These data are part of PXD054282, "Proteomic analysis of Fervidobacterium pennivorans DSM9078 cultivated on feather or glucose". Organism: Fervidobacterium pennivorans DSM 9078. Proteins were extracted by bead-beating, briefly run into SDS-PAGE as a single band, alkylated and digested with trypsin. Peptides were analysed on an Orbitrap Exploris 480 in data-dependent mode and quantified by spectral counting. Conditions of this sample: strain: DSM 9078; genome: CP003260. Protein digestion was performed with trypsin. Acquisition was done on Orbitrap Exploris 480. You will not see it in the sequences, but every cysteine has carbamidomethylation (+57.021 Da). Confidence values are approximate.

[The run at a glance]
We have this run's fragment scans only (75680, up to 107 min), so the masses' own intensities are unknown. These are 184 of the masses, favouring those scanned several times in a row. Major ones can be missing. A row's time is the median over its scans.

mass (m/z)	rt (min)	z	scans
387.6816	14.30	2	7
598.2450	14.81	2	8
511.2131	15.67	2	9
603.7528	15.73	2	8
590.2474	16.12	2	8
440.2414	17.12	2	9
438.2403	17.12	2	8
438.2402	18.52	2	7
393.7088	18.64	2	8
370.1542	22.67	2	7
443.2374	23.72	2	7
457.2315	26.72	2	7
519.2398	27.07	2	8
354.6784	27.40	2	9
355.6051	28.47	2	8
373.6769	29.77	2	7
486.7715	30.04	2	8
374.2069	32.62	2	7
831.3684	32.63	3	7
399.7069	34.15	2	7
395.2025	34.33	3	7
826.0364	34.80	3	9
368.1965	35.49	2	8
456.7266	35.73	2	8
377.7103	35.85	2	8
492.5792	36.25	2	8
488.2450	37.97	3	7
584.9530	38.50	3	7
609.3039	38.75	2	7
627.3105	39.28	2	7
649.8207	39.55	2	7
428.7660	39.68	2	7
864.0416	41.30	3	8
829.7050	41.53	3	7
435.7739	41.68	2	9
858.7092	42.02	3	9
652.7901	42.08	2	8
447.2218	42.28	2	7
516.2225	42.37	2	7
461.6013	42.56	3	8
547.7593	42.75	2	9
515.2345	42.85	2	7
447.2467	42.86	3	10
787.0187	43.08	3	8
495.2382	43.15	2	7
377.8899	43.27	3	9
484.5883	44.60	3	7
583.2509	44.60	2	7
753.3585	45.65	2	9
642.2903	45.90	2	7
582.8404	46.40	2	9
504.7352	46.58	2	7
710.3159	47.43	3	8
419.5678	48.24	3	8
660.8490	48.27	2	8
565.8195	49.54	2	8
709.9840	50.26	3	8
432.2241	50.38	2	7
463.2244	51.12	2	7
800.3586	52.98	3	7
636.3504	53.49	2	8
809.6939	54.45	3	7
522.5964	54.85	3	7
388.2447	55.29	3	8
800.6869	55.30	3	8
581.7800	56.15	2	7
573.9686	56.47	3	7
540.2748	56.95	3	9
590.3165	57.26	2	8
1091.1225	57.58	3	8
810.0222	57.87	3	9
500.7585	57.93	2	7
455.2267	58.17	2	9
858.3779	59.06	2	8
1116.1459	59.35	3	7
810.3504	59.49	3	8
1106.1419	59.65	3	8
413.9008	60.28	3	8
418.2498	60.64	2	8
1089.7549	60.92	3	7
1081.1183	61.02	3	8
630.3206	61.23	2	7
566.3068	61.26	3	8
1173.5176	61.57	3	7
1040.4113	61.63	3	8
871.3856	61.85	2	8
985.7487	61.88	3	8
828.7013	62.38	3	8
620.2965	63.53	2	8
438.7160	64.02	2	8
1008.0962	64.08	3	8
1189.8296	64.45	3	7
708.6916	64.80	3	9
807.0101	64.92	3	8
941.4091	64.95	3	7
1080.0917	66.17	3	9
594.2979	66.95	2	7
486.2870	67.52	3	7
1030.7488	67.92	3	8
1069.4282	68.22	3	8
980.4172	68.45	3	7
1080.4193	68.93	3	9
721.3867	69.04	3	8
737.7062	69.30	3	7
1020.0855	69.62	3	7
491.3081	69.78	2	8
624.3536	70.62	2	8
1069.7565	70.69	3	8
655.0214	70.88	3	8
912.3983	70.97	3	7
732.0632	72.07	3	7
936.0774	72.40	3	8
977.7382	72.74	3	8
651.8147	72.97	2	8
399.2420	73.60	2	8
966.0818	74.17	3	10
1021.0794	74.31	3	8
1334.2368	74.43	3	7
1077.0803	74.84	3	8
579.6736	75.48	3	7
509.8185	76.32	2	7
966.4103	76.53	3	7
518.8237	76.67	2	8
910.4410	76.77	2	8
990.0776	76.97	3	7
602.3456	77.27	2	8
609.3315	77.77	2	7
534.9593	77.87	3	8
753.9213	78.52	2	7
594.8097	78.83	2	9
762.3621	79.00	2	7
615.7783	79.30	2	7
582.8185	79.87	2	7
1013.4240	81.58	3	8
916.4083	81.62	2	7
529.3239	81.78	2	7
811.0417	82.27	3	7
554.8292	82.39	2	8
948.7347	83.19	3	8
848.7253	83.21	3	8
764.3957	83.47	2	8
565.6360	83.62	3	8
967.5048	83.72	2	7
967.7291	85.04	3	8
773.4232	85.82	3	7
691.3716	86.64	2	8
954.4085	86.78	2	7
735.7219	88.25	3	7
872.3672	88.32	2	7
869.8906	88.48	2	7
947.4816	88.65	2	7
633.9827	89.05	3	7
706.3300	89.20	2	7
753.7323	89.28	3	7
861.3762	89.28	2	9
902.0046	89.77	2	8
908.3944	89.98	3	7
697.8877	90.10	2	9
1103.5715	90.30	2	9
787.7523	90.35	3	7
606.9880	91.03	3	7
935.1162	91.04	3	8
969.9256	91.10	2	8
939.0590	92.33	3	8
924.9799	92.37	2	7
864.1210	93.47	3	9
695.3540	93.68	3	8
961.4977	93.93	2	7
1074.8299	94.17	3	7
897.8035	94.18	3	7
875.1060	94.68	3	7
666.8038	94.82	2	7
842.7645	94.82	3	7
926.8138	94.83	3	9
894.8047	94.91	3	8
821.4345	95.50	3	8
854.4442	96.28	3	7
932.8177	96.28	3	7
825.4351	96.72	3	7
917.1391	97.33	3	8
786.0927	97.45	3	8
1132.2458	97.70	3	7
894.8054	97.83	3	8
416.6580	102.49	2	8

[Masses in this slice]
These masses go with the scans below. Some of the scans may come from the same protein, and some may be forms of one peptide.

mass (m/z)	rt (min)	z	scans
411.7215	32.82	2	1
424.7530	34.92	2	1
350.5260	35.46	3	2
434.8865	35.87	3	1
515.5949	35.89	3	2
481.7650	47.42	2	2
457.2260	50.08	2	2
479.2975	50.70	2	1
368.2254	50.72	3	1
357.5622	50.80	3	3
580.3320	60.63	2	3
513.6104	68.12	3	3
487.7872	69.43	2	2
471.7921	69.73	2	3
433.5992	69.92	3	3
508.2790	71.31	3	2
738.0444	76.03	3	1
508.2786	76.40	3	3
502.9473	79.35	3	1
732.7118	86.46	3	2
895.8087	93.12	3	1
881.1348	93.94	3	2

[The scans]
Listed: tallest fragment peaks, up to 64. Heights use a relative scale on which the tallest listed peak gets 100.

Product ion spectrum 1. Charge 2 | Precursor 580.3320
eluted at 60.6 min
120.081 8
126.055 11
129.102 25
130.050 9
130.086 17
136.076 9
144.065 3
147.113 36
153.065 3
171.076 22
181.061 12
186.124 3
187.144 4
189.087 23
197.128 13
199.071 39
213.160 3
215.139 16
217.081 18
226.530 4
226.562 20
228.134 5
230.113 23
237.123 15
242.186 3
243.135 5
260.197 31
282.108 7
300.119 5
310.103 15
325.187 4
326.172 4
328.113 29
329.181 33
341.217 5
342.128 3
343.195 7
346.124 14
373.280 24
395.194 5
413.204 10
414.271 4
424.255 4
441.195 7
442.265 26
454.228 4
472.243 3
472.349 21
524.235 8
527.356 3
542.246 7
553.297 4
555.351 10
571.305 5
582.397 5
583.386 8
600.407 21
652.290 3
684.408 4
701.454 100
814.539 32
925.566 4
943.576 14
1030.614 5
Ion assignments: 147.11 y1 +K | 260.20 y2 +L | 373.28 y3 +I | 472.35 y4 +V | 600.41 y5 +Q | 701.45 y6 +T | 814.54 y7 +I | 943.58 y8 +E | 1030.61 y9 +S | 217.08 b2 +ES | 346.12 b3 +E | 129.10 y1-H2O | 130.09 y1-NH3 | 242.19 y2-H2O | 583.39 y5-NH3 | 925.57 y8-H2O | 199.07 b2-H2O | 328.11 b3-H2O | 441.20 b4-H2O | 542.25 b5-H2O | 189.09 a2 | 187.14 internal IT-CO | 197.13 internal IT-H2O | 213.16 internal VI | 215.14 internal IT | 228.13 internal QV | 230.11 internal TQ | 243.14 internal EI | 325.19 internal ITQ-H2O | 329.18 internal TQV | 341.22 internal QVI | 343.20 internal ITQ | 442.27 internal ITQV | 472.24 internal EITQ
Sequence: ESEITQVILK 0.99
From: Peptidase family protein (Ferpe_1936, H9UEP2)

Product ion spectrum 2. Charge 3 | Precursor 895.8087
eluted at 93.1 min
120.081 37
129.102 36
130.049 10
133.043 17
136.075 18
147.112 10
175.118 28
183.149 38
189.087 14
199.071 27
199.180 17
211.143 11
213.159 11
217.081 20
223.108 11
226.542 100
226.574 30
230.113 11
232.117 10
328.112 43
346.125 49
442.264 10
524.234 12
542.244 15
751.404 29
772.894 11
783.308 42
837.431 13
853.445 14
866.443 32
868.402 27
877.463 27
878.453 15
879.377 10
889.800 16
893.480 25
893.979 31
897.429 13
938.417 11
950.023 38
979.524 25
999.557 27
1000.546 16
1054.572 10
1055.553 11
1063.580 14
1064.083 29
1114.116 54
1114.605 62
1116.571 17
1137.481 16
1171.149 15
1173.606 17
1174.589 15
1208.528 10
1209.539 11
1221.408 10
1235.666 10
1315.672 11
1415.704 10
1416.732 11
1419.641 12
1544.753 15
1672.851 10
Against scan 1, the neutral mass is about 1525.75 Da heavier. The peaks in common include that scan's b2, b3 and y1.
Ion assignments: 147.11 y1 +K | 751.40 y6 | 866.44 y7 +D | 979.52 y8 +I | 1116.57 y9 +H | 1173.61 y10 +G | 1415.70 y12 +LE | 1544.75 y13 +E | 772.89 y13^2 | 1672.85 y14 +K | 893.48 y15^2 +L | 950.02 y16^2 +I | 999.56 y17^2 +V | 1063.58 y18^2 +Q | 1114.12 y19^2 +T | 217.08 b2 +ES | 346.13 b3 +E | 129.10 y1-H2O | 1054.57 y18-H2O^2 | 199.07 b2-H2O | 328.11 b3-H2O | 542.24 b5-H2O | 189.09 a2 | 889.80 prec-H2O^3 | 442.26 internal ITQV | 136.08 Y immonium | 893.98 y15^2 iso1 | 1064.08 y18^2 iso1
Sequence: ESEITQVILKELEGHIDGYRIDK 0.99
From: Peptidase family protein (Ferpe_1936, H9UEP2)

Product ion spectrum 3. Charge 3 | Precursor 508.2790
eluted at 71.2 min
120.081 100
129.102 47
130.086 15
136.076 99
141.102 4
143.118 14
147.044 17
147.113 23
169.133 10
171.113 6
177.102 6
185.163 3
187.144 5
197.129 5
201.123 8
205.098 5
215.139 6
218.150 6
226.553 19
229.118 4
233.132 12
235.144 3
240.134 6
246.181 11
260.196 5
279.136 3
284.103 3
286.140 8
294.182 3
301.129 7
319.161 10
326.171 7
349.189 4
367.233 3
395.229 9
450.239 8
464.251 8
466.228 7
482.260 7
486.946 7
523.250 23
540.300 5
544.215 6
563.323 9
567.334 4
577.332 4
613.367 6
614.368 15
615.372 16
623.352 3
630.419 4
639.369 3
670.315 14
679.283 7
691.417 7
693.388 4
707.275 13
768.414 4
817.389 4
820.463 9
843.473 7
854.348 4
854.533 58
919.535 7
Ion assignments: 147.11 y1 +K | 218.15 y2 +A | 349.19 y3 +M | 450.24 y4 +T | 563.32 y5 +L | 691.42 y6 +K | 820.46 y7 +E | 919.54 y8 +V | 567.33 y10^2 +TL | 129.10 y1-H2O | 130.09 y1-NH3 | 201.12 y2-NH3 | 197.13 b2-CH4SO | 326.17 b3-CH4SO | 540.30 b5-CH4SO | 639.37 b6-CH4SO | 768.41 b7-CH4SO | 233.13 a2 | 486.95 prec-CH4SO^3
Sequence: M[Oxidation]LETLVEKLTMAK 0.90
From: Peptidase family protein (Ferpe_1936, H9UEP2)

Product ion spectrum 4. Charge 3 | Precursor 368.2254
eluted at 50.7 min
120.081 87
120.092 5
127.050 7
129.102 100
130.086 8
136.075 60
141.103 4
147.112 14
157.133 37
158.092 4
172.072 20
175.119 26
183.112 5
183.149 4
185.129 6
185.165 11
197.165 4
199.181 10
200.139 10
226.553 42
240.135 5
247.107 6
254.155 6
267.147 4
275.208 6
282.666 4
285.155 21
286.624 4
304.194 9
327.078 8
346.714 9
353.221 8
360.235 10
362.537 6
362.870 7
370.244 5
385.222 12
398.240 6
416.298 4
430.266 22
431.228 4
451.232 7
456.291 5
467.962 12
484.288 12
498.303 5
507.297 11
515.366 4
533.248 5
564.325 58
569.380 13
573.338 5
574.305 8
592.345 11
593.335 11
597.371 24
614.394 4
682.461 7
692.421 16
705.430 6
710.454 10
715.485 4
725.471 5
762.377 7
Ion assignments: 147.11 y1 +K | 275.21 y2 +K | 592.35 y4 +VW[Dioxidation] | 705.43 y5 +I | 353.22 y5^2 | 285.16 b3 +IGN | 398.24 b4 +L | 129.10 y1-H2O | 130.09 y1-NH3 | 267.15 b3-H2O | 370.24 a4
Sequence: IGNLIVW[Dioxidation]KK 0.40
From: Peptidase family protein (Ferpe_1936, H9UEP2), if the peptide is right

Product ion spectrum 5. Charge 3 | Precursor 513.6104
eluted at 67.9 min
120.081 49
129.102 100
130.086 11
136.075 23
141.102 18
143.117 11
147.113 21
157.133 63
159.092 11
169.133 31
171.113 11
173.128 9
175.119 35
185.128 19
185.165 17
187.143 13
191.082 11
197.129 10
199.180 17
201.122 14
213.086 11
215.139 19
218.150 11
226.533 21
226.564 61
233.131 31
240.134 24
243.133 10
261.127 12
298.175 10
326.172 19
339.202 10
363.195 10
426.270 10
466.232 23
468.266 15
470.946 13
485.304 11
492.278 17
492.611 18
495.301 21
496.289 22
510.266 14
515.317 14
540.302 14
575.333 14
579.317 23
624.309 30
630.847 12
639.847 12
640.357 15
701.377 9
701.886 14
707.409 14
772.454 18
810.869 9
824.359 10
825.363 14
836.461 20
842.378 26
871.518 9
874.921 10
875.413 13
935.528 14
Compared with scan 3, this peptide measures about 15.99 Da heavier. Recurring here: scan 3's y1 and y2. Moved by the same mass: that scan's y4 to 466.23, y5 to 579.32, y6 to 707.41, y7 to 836.46, y8 to 935.53.
Ion assignments: 147.11 y1 +K | 218.15 y2 +A | 466.23 y4 +TM[Oxidation] | 579.32 y5 +L | 707.41 y6 +K | 836.46 y7 +E | 935.53 y8 +V | 468.27 y8^2 | 575.33 y10^2 +TL | 639.85 y11^2 +E | 261.13 b2 +M[Oxidation]L | 129.10 y1-H2O | 130.09 y1-NH3 | 201.12 y2-NH3 | 515.32 y5-CH4SO | 772.45 y7-CH4SO | 630.85 y11-H2O^2 | 197.13 b2-CH4SO | 326.17 b3-CH4SO | 540.30 b5-CH4SO | 233.13 a2 | 492.28 prec-CH4SO^3 | 492.61 prec-CH4SO^3 iso1
Sequence: M[Oxidation]LETLVEKLTM[Oxidation]AK 0.99
From: Peptidase family protein (Ferpe_1936, H9UEP2)

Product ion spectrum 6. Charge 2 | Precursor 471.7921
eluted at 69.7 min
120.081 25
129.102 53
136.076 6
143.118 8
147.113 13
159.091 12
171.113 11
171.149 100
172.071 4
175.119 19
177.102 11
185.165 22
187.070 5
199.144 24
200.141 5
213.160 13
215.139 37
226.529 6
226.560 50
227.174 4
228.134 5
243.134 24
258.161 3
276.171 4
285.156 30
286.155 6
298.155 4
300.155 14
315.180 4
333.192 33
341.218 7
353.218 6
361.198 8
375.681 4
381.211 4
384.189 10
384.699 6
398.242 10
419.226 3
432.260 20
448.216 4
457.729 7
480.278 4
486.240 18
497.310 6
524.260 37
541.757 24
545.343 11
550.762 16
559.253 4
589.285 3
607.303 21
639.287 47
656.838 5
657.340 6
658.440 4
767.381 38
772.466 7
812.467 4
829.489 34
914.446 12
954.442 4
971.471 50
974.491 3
Ion assignments: 147.11 y1 +K | 333.19 y2 +W | 432.26 y3 +V | 545.34 y4 +I | 772.47 y6 +NL | 829.49 y7 +G | 171.11 b2 +IG | 285.16 b3 +N | 398.24 b4 +L | 129.10 y1-H2O | 315.18 y2-H2O | 812.47 y7-NH3 | 381.21 b4-NH3 | 143.12 a2 | 341.22 internal NLI | 159.09 W immonium
Sequence: IGNLIVWK 0.99
From: Peptidase family protein (Ferpe_1936, H9UEP2)
Probable second peptide in the scan: VVLEGFKDYWR (3+, m/z 471.25): 175.12 y1 | 199.14 b2 | 361.20 y2 | 524.26 y3 | 639.29 y4 | 767.38 y5 | 914.45 y6 | 971.47 y7

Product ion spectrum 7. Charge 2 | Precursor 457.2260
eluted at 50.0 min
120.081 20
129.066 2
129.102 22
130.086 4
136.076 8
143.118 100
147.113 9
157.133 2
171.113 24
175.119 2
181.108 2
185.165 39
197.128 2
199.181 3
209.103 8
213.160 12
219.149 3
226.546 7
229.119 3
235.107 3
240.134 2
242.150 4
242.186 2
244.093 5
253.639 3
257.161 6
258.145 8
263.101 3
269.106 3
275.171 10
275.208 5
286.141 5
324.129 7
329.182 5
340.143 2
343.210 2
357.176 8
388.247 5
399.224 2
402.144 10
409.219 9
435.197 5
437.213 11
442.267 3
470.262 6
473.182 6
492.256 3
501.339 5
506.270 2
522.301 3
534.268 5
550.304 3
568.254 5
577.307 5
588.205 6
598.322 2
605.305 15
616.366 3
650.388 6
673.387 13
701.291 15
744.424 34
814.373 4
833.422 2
Ion assignments: 402.14 y3 +HMD | 473.18 y4 +A | 588.21 y5 +D | 701.29 y6 +L | 814.37 y7 +L | 213.16 b2 +VL | 185.17 a2
Sequence: VLLDAHMD 0.85
From: Peptidase family protein (Ferpe_1936, H9UEP2)

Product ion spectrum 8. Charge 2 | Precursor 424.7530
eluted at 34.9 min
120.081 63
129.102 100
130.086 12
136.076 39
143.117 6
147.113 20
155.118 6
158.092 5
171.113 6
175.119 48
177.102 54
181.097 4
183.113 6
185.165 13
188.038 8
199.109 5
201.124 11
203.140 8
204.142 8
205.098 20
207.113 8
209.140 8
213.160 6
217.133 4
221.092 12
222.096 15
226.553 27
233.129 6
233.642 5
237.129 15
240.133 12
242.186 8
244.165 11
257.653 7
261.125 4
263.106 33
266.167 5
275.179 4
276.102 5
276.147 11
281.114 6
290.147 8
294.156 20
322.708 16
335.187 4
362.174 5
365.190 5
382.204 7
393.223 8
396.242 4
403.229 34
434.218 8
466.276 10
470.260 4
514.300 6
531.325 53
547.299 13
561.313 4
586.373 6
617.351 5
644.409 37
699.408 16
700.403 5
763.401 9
Ion assignments: 175.12 y1 +R | 290.15 y2 +D | 403.23 y3 +I | 531.33 y4 +K | 266.17 y4^2 | 644.41 y5 +L | 322.71 y5^2 | 396.24 y6^2 +F | 205.10 b2 +GF | 158.09 y1-NH3 | 514.30 y4-NH3 | 257.65 y4-NH3^2 | 177.10 a2 | 120.08 F immonium
Sequence: GFLKIDR 0.95
From: Peptidase family protein (Ferpe_1936, H9UEP2)

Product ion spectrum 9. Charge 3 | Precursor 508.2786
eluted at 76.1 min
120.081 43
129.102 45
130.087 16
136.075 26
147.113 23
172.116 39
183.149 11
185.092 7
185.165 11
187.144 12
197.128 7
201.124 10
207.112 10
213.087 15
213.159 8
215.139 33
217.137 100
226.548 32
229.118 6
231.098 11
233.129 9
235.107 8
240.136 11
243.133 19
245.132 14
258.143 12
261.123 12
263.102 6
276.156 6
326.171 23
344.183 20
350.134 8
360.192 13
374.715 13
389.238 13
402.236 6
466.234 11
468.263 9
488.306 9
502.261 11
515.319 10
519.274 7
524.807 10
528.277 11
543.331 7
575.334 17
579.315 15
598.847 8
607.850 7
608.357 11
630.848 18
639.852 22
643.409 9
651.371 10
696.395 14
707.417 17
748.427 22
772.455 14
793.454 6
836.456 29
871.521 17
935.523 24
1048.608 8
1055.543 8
Against scan 5, the neutral mass is about 16.00 Da lighter. Recurring here: that scan's y4, y5, y6, y7, y8, y8^2, y10^2 and y11^2. Shifted by that mass: scan 5's b2 to 245.13.
Ion assignments: 147.11 y1 +K | 466.23 y4 +TM[Oxidation]A | 579.32 y5 +L | 707.42 y6 +K | 836.46 y7 +E | 935.52 y8 +V | 468.26 y8^2 | 1048.61 y9 +L | 524.81 y9^2 | 575.33 y10^2 +T | 639.85 y11^2 +E | 696.40 y12^2 +L | 245.13 b2 +ML | 129.10 y1-H2O | 130.09 y1-NH3 | 201.12 y2-NH3 | 402.24 y4-CH4SO | 515.32 y5-CH4SO | 643.41 y6-CH4SO | 772.46 y7-CH4SO | 871.52 y8-CH4SO | 543.33 y10-CH4SO^2 | 607.85 y11-CH4SO^2 | 630.85 y11-H2O^2 | 217.14 a2 | 326.17 internal LET-H2O | 344.18 internal LET | 608.36 y11-CH4SO^2 iso1
Sequence: MLETLVEKLTM[Oxidation]AK 0.99
From: Peptidase family protein (Ferpe_1936, H9UEP2)

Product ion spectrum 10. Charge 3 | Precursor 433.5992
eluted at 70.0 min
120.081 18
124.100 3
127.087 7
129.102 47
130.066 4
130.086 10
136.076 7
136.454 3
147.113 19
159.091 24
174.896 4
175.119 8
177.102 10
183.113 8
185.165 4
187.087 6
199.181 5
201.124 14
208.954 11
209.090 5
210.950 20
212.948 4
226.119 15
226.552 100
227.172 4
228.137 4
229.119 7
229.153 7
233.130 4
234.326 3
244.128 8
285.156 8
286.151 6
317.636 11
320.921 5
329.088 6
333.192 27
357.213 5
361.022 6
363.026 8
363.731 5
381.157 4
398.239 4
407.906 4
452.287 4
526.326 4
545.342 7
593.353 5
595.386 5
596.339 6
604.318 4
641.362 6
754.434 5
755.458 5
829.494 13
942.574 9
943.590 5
Against scan 6, this peptide measures about 356.21 Da heavier. The peaks in common include that scan's y1, y2, y4 and y7. Shifted by that mass: scan 6's b3 to 641.36 (b6 here).
Ion assignments: 147.11 y1 +K | 333.19 y2 +W | 545.34 y4 +IV | 829.49 y7 +GNL | 942.57 y8 +I | 593.35 y10^2 +DK | 229.12 b2 +ID | 357.21 b3 +K | 641.36 b6 +IGN | 129.10 y1-H2O | 130.09 y1-NH3 | 452.29 b4-H2O | 201.12 a2 | 285.16 internal IGN | 398.24 internal IGNL | 159.09 W immonium
Sequence: IDKIGNLIVWK 0.99
From: Peptidase family protein (Ferpe_1936, H9UEP2)

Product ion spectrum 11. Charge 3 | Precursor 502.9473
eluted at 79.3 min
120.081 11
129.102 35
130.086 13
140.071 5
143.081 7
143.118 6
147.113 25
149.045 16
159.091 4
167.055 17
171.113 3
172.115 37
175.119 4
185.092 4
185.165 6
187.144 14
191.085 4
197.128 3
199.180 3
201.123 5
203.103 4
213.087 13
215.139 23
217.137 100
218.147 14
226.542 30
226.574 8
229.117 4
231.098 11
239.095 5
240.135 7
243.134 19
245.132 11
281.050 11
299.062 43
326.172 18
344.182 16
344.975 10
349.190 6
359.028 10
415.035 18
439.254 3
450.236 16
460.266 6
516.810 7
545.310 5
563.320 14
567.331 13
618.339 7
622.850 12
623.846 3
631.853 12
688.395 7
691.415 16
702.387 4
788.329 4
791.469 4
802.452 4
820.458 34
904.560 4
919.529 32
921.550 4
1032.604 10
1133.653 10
Compared with scan 9, the neutral mass is about 15.99 Da lighter. Recurring here: scan 9's b2 and y1. Moved by the same mass: scan 9's y4 to 450.24, y5 to 563.32, y6 to 691.42, y7 to 820.46, y8 to 919.53.
Ion assignments: 147.11 y1 +K | 218.15 y2 +A | 349.19 y3 +M | 450.24 y4 +T | 563.32 y5 +L | 691.42 y6 +K | 820.46 y7 +E | 919.53 y8 +V | 460.27 y8^2 | 1032.60 y9 +L | 516.81 y9^2 | 1133.65 y10 +T | 567.33 y10^2 | 631.85 y11^2 +E | 688.40 y12^2 +L | 245.13 b2 +ML | 129.10 y1-H2O | 130.09 y1-NH3 | 201.12 y2-NH3 | 545.31 y5-H2O | 802.45 y7-H2O | 622.85 y11-H2O^2 | 217.14 a2 | 187.14 internal TL-CO | 197.13 internal TL-H2O | 203.10 internal ET-CO | 213.09 internal ET-H2O | 215.14 internal TL | 229.12 internal VE | 231.10 internal ET | 243.13 internal LE | 326.17 internal LET-H2O | 344.18 internal LET
Sequence: MLETLVEKLTMAK 0.99
From: Peptidase family protein (Ferpe_1936, H9UEP2)

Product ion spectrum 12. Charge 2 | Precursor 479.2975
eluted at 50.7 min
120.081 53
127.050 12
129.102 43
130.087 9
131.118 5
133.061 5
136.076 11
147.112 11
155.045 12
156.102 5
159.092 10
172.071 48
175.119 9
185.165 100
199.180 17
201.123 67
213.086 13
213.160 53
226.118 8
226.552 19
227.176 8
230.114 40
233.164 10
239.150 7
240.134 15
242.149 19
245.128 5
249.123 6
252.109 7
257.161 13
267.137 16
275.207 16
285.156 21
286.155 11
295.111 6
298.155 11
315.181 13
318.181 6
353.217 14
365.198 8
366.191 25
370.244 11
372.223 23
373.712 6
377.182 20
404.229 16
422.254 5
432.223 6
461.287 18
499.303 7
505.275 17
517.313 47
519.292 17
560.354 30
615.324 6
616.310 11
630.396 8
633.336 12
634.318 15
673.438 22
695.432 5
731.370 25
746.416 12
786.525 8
Ion assignments: 147.11 y1 +K | 275.21 y2 +K | 461.29 y3 +W | 560.35 y4 +V | 673.44 y5 +I | 786.53 y6 +L | 172.07 b2 +GN | 285.16 b3 +L | 129.10 y1-H2O | 130.09 y1-NH3 | 155.05 b2-NH3 | 257.16 a3 | 159.09 W immonium
Sequence: GNLIVWKK 0.99
From: Peptidase family protein (Ferpe_1936, H9UEP2)

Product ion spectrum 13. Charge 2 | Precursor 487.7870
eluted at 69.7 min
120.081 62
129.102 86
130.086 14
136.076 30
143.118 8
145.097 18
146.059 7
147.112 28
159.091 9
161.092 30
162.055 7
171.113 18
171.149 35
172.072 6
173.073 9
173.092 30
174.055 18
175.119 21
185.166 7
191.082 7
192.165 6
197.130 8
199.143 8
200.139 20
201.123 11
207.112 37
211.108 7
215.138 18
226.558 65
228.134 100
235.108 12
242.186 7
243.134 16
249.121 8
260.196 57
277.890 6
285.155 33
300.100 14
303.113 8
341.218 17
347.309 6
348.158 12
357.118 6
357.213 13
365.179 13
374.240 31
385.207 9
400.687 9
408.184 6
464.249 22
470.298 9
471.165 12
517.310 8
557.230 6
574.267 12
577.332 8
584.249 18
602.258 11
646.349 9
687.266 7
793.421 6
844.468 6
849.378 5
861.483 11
Compared with scan 6, this peptide measures about 31.99 Da heavier. The peaks in common include that scan's b2, b3 and y1. Shifted by that mass: scan 6's y2 to 365.18, y3 to 464.25, y4 to 577.33, y7 to 861.48.
Ion assignments: 147.11 y1 +K | 365.18 y2 +W[Dioxidation] | 464.25 y3 +V | 577.33 y4 +I | 861.48 y7 +GNL | 171.11 b2 +IG | 285.16 b3 +N | 129.10 y1-H2O | 130.09 y1-NH3 | 348.16 y2-NH3 | 143.12 a2 | 159.09 W immonium
Sequence: IGNLIVW[Dioxidation]K 0.90
From: Peptidase family protein (Ferpe_1936, H9UEP2)

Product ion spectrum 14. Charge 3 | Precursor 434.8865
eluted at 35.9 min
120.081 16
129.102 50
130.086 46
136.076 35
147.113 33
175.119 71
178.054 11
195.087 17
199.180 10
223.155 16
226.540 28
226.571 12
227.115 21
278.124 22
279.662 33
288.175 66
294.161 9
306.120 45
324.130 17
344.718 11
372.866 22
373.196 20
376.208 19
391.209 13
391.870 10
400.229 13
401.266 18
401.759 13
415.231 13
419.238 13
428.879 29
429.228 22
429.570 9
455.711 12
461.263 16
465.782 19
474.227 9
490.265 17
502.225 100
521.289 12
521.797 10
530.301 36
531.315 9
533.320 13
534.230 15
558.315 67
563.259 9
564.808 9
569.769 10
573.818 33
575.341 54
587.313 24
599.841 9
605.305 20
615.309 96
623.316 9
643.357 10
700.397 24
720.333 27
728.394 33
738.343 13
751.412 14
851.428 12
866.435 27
Compared with scan 2, the neutral mass is about 1382.77 Da lighter. The peaks in common include scan 2's y1, y6 and y7.
Ion assignments: 147.11 y1 +K | 751.41 y6 | 376.21 y6^2 | 866.44 y7 +D | 490.27 y8^2 +I | 372.87 y9^3 +H | 587.31 y10^2 +G | 391.87 y10^3 | 324.13 b3 +EGH | 129.10 y1-H2O | 130.09 y1-NH3 | 306.12 b3-H2O | 534.23 b5-H2O | 455.71 b8-H2O^2 | 569.77 b10-H2O^2 | 428.88 prec-H2O^3 | 136.08 Y immonium
Sequence: EGHIDGYRIDK 0.99
From: Peptidase family protein (Ferpe_1936, H9UEP2)

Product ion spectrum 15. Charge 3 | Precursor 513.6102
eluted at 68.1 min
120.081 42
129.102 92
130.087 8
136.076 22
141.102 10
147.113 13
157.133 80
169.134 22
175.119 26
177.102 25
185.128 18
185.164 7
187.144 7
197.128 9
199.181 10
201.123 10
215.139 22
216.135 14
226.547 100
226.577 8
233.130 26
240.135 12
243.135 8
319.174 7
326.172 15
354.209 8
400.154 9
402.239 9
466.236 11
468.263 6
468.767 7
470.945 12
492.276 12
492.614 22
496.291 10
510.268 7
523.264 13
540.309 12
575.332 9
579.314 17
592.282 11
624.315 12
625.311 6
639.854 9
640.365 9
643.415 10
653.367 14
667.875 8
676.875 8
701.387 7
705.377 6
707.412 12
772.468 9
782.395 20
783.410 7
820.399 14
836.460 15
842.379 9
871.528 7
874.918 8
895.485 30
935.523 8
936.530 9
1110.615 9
The same precursor as scan 5 and at about the same time. Shared peaks include scan 5's y4, y5, y6, y7, y8, y8^2, y10^2 and y11^2.
Ion assignments: 147.11 y1 +K | 466.24 y4 +TM[Oxidation]A | 579.31 y5 +L | 707.41 y6 +K | 354.21 y6^2 | 836.46 y7 +E | 935.52 y8 +V | 468.26 y8^2 | 575.33 y10^2 +TL | 639.85 y11^2 +E | 129.10 y1-H2O | 130.09 y1-NH3 | 201.12 y2-NH3 | 643.42 y6-CH4SO | 871.53 y8-CH4SO | 197.13 b2-CH4SO | 326.17 b3-CH4SO | 233.13 a2 | 492.28 prec-CH4SO^3 | 468.77 y8^2 iso1 | 936.53 y8 iso1
Sequence: M[Oxidation]LETLVEKLTM[Oxidation]AK 0.90
From: Peptidase family protein (Ferpe_1936, H9UEP2)

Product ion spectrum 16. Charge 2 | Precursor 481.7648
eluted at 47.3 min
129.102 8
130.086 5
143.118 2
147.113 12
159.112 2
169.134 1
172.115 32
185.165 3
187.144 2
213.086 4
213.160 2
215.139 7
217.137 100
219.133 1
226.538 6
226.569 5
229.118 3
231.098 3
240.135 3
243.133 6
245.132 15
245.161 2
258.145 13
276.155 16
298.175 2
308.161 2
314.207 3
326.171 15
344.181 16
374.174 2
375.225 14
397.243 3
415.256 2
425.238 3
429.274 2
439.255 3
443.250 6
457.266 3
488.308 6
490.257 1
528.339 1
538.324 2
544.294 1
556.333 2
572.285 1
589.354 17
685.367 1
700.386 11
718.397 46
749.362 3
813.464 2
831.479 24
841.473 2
Against scan 11, the neutral mass is about 544.31 Da lighter. Shared peaks include that scan's b2 and y1. Shifted by that mass: that scan's y7 to 276.16 (y2 here), y8 to 375.23 (y3 here), y9 to 488.31 (y4 here), y10 to 589.35 (y5 here).
Ion assignments: 147.11 y1 +K | 276.16 y2 +E | 375.23 y3 +V | 488.31 y4 +L | 589.35 y5 +T | 718.40 y6 +E | 831.48 y7 +L | 245.13 b2 +ML | 374.17 b3 +E | 129.10 y1-H2O | 130.09 y1-NH3 | 258.15 y2-H2O | 700.39 y6-H2O | 813.46 y7-H2O | 217.14 a2 | 185.17 internal LV-CO | 187.14 internal TL-CO | 213.09 internal ET-H2O | 213.16 internal LV | 215.14 internal TL | 229.12 internal VE | 231.10 internal ET | 243.13 internal LE | 314.21 internal TLV | 326.17 internal LET-H2O | 344.18 internal LET | 443.25 internal ETLV | 457.27 internal LETL
Sequence: MLETLVEK 0.99
From: Peptidase family protein (Ferpe_1936, H9UEP2)

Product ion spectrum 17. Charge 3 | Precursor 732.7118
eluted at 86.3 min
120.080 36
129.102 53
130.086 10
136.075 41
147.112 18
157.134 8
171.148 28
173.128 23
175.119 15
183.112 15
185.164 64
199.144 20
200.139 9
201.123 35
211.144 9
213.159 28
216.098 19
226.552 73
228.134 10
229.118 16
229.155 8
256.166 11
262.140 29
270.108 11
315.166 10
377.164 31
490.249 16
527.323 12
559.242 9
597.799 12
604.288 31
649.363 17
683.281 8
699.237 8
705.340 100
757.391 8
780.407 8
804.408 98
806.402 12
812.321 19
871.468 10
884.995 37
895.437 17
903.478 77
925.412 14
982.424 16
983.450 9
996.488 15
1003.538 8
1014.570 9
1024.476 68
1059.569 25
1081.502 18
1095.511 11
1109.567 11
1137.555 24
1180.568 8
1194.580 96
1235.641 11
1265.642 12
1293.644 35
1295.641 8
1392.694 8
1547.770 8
Ion assignments: 147.11 y1 +K | 262.14 y2 +D | 377.16 y3 +D | 490.25 y4 +I | 604.29 y5 +N | 705.34 y6 +T | 804.41 y7 +V | 903.48 y8 +V | 1059.57 y10 +GV | 1547.77 y14 | 213.16 b2 +VL | 649.36 b6 | 780.41 b7 +M | 895.44 b8 +D | 1024.48 b9 +E | 1137.56 b10 +I | 1194.58 b11 +G | 597.80 b11^2 | 1293.64 b12 +V | 1392.69 b13 +V | 129.10 y1-H2O | 130.09 y1-NH3 | 185.16 a2 | 1109.57 a10 | 171.15 internal VV-CO | 173.13 internal VT-CO | 183.11 internal VT-H2O | 199.14 internal VV | 200.14 internal NI-CO | 201.12 internal VT | 216.10 internal TN | 228.13 internal NI | 229.12 internal LD | 256.17 internal GVV | 315.17 internal VTN
Sequence: VLLDAHMDEIGVVVTNIDDK 0.99
From: Peptidase family protein (Ferpe_1936, H9UEP2)

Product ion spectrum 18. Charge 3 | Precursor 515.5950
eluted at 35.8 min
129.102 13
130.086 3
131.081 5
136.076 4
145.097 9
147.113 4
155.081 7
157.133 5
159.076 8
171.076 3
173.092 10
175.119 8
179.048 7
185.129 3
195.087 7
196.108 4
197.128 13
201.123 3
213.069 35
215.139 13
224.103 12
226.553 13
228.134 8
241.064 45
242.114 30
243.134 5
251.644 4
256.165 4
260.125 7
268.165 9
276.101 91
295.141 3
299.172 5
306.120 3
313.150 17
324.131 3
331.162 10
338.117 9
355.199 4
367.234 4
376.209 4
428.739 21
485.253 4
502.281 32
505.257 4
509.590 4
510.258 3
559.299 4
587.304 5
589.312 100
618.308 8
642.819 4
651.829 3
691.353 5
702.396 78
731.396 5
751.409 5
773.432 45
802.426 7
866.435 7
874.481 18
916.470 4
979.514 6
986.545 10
Against scan 14, the neutral mass is about 242.13 Da heavier. Shared peaks include scan 14's y1, y6, y6^2, y7 and y10^2.
Ion assignments: 147.11 y1 +K | 751.41 y6 | 376.21 y6^2 | 866.44 y7 +D | 979.51 y8 +I | 587.30 y10^2 +GH | 651.83 y11^2 +E | 243.13 b2 +EL | 129.10 y1-H2O | 130.09 y1-NH3 | 642.82 y11-H2O^2 | 215.14 a2 | 509.59 prec-H2O^3 | 136.08 Y immonium
Sequence: ELEGHIDGYRIDK 0.90
From: Peptidase family protein (Ferpe_1936, H9UEP2)

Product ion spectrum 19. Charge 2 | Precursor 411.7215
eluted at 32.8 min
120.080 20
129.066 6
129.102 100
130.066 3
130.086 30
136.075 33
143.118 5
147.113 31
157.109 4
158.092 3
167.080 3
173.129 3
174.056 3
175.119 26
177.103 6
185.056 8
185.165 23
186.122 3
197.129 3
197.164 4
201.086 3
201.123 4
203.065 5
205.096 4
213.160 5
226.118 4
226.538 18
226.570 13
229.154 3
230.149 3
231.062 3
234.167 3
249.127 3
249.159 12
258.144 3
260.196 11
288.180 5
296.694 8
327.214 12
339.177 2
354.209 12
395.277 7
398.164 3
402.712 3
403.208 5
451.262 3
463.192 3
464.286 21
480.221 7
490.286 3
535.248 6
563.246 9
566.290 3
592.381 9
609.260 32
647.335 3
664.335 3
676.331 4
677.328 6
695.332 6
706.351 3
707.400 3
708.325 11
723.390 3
Ion assignments: 147.11 y1 +K | 260.20 y2 +L | 464.29 y4 +GF | 592.38 y5 +K | 296.69 y5^2 | 707.40 y6 +D | 354.21 y6^2 | 231.06 b2 +DD | 563.25 b5 +KGF | 676.33 b6 +L | 129.10 y1-H2O | 130.09 y1-NH3 | 288.18 y5-NH3^2 | 398.16 b4-H2O | 203.07 a2 | 535.25 a5 | 402.71 prec-H2O^2 | 403.21 prec-NH3^2 | 120.08 F immonium
Sequence: DDKGFLK 0.95
From: Peptidase family protein (Ferpe_1936, H9UEP2)

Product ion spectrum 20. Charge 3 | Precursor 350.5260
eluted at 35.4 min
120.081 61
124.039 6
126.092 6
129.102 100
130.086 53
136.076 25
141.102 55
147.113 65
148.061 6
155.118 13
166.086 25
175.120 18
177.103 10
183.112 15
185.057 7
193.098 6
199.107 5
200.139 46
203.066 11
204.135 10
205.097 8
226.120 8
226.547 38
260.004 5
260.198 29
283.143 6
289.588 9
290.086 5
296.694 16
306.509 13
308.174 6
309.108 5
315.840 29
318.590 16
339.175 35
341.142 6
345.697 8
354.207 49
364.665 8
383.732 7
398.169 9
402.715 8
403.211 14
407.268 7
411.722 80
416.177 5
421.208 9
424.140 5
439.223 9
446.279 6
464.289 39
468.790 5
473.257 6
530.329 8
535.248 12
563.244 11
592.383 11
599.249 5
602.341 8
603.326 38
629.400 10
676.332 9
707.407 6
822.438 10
Relative to scan 19, this peptide measures about 227.13 Da heavier. Recurring here: scan 19's y1, y2, y4, y5, y5^2, y6 and y6^2.
Ion assignments: 147.11 y1 +K | 260.20 y2 +L | 407.27 y3 +F | 204.14 y3^2 | 464.29 y4 +G | 592.38 y5 +K | 296.69 y5^2 | 707.41 y6 +D | 354.21 y6^2 | 822.44 y7 +D | 411.72 y7^2 | 129.10 y1-H2O | 130.09 y1-NH3 | 446.28 y4-H2O | 345.70 y6-NH3^2 | 402.72 y7-H2O^2 | 403.21 y7-NH3^2 | 200.14 a2 | 177.10 internal GF-CO | 205.10 internal GF | 416.18 internal DDKG | 120.08 F immonium
Sequence: NIDDKGFLK 0.99
From: Peptidase family protein (Ferpe_1936, H9UEP2)

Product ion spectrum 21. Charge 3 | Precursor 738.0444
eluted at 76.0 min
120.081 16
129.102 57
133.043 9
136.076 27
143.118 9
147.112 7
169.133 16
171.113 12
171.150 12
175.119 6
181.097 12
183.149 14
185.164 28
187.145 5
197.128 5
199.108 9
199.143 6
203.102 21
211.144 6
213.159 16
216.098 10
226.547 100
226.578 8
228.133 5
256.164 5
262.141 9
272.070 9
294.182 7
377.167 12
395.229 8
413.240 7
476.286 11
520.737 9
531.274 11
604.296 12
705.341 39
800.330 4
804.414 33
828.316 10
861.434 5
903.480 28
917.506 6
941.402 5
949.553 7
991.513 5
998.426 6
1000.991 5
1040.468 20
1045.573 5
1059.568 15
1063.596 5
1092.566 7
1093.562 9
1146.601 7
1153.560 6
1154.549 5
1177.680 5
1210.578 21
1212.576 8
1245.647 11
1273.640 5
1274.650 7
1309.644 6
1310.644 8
Relative to scan 17, this peptide measures about 16.00 Da heavier. Recurring here: that scan's y1, y2, y3, y5, y6, y7, y8 and y10. Moved by the same mass: that scan's b9 to 1040.47, b10 to 1153.56, b11 to 1210.58, b12 to 1309.64.
Ion assignments: 147.11 y1 +K | 262.14 y2 +D | 377.17 y3 +D | 604.30 y5 +NI | 705.34 y6 +T | 804.41 y7 +V | 903.48 y8 +V | 1059.57 y10 +GV | 213.16 b2 +VL | 1040.47 b9 | 520.74 b9^2 | 1153.56 b10 +I | 1210.58 b11 +G | 1309.64 b12 +V | 129.10 y1-H2O | 1245.65 b12-CH4SO | 185.16 a2 | 256.16 internal GVV | 413.24 internal LLDA | 1310.64 b12 iso1
Sequence: VLLDAHM[Oxidation]DEIGVVVTNIDDK 0.99
From: Peptidase family protein (Ferpe_1936, H9UEP2)

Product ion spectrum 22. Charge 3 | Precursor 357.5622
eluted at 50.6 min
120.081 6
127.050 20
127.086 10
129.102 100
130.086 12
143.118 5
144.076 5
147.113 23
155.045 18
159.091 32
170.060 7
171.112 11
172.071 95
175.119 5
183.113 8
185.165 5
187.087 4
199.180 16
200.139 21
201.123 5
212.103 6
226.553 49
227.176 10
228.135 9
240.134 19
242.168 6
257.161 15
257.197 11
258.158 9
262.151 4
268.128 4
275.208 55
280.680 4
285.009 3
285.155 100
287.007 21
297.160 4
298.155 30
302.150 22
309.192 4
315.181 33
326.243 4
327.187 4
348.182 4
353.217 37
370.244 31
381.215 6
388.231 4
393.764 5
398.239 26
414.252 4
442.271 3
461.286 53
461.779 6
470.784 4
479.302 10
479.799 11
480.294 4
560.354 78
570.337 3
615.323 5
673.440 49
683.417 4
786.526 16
Relative to scan 12, the neutral mass is about 113.08 Da heavier. Shared peaks include scan 12's y1, y2, y3, y4, y5 and y6. Moved by the same mass: that scan's b2 to 285.16 (b3 here), b3 to 398.24 (b4 here).
Ion assignments: 147.11 y1 +K | 275.21 y2 +K | 461.29 y3 +W | 560.35 y4 +V | 280.68 y4^2 | 673.44 y5 +I | 786.53 y6 +L | 393.76 y6^2 | 479.30 y8^2 +GN | 171.11 b2 +IG | 285.16 b3 +N | 398.24 b4 +L | 129.10 y1-H2O | 130.09 y1-NH3 | 257.20 y2-H2O | 442.27 y7-NH3^2 | 470.78 y8-NH3^2 | 268.13 b3-NH3 | 381.22 b4-NH3 | 143.12 a2 | 257.16 a3 | 370.24 a4 | 144.08 internal GN-CO | 172.07 internal GN | 199.18 internal LI-CO | 200.14 internal NL-CO | 227.18 internal LI | 228.14 internal NL | 315.18 internal WK | 326.24 internal LIV | 414.25 internal VWK | 159.09 W immonium | 479.80 y8^2 iso1
Sequence: IGNLIVWKK 0.99
From: Peptidase family protein (Ferpe_1936, H9UEP2)

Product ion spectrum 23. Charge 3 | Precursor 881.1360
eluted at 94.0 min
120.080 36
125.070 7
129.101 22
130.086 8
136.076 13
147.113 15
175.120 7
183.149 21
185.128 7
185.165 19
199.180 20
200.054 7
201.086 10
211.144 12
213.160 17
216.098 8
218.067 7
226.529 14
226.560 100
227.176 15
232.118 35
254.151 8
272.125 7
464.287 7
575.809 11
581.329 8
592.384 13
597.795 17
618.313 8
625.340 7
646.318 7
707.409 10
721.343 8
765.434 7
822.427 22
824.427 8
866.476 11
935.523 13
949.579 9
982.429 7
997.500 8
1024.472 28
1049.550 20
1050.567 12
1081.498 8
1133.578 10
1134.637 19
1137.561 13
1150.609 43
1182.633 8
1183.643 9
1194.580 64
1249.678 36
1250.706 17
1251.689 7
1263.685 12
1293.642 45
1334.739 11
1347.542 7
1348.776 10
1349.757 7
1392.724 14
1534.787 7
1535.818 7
Relative to scan 17, the neutral mass is about 445.27 Da heavier. The peaks in common include that scan's b2, b9, b10, b11, b11^2, b12, b13 and y1. Moved by the same mass: scan 17's y2 to 707.41 (y6 here), y3 to 822.43 (y7 here), y4 to 935.52 (y8 here), y6 to 1150.61 (y10 here), y7 to 1249.68 (y11 here).
Ion assignments: 147.11 y1 +K | 464.29 y4 +GFL | 592.38 y5 +K | 707.41 y6 +D | 822.43 y7 +D | 935.52 y8 +I | 1150.61 y10 +TN | 575.81 y10^2 | 1249.68 y11 +V | 625.34 y11^2 | 213.16 b2 +VL | 1024.47 b9 | 1137.56 b10 +I | 1194.58 b11 +G | 597.80 b11^2 | 1293.64 b12 +V | 1392.72 b13 +V | 129.10 y1-H2O | 130.09 y1-NH3 | 1133.58 y10-NH3 | 185.17 a2 | 199.18 internal LL-CO | 216.10 internal TN | 227.18 internal LL | 120.08 F immonium
Sequence: VLLDAHMDEIGVVVTNIDDKGFLK 0.99
From: Peptidase family protein (Ferpe_1936, H9UEP2)

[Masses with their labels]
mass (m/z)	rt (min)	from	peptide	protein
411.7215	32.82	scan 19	DDKGFLK	Peptidase family protein (H9UEP2)
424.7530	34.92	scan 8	GFLKIDR	Peptidase family protein (H9UEP2)
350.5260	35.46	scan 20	NIDDKGFLK	Peptidase family protein (H9UEP2)
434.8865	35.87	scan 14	EGHIDGYRIDK	Peptidase family protein (H9UEP2)
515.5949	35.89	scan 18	ELEGHIDGYRIDK	Peptidase family protein (H9UEP2)
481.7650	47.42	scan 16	MLETLVEK	Peptidase family protein (H9UEP2)
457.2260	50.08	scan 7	VLLDAHMD	Peptidase family protein (H9UEP2)
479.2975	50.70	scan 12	GNLIVWKK	Peptidase family protein (H9UEP2)
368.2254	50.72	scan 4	IGNLIVW[Dioxidation]KK (only a guess)	Peptidase family protein (H9UEP2), if the peptide is right
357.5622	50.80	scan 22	IGNLIVWKK	Peptidase family protein (H9UEP2)
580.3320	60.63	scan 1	ESEITQVILK	Peptidase family protein (H9UEP2)
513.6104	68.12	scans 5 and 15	M[Oxidation]LETLVEKLTM[Oxidation]AK	Peptidase family protein (H9UEP2)
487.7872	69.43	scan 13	IGNLIVW[Dioxidation]K	Peptidase family protein (H9UEP2)
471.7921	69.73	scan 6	IGNLIVWK	Peptidase family protein (H9UEP2)
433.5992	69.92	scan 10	IDKIGNLIVWK	Peptidase family protein (H9UEP2)
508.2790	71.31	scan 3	M[Oxidation]LETLVEKLTMAK	Peptidase family protein (H9UEP2)
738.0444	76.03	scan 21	VLLDAHM[Oxidation]DEIGVVVTNIDDK	Peptidase family protein (H9UEP2)
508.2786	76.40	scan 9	MLETLVEKLTM[Oxidation]AK	Peptidase family protein (H9UEP2)
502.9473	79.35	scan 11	MLETLVEKLTMAK	Peptidase family protein (H9UEP2)
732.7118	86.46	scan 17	VLLDAHMDEIGVVVTNIDDK	Peptidase family protein (H9UEP2)
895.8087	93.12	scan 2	ESEITQVILKELEGHIDGYRIDK	Peptidase family protein (H9UEP2)
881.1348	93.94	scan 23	VLLDAHMDEIGVVVTNIDDKGFLK	Peptidase family protein (H9UEP2)

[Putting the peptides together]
- Scans 1, 2, 3, 5, 6, 7, 8, 9, 10, 11, 12, 13, 14, 15, 16, 17, 18, 19, 20, 21, 22 and 23: 16 peptides of Peptidase family protein (Ferpe_1936, H9UEP2). These scans cover residues 1-13, 19-50 and 57-83 of its 335 residues. Scan 4 may belong here too.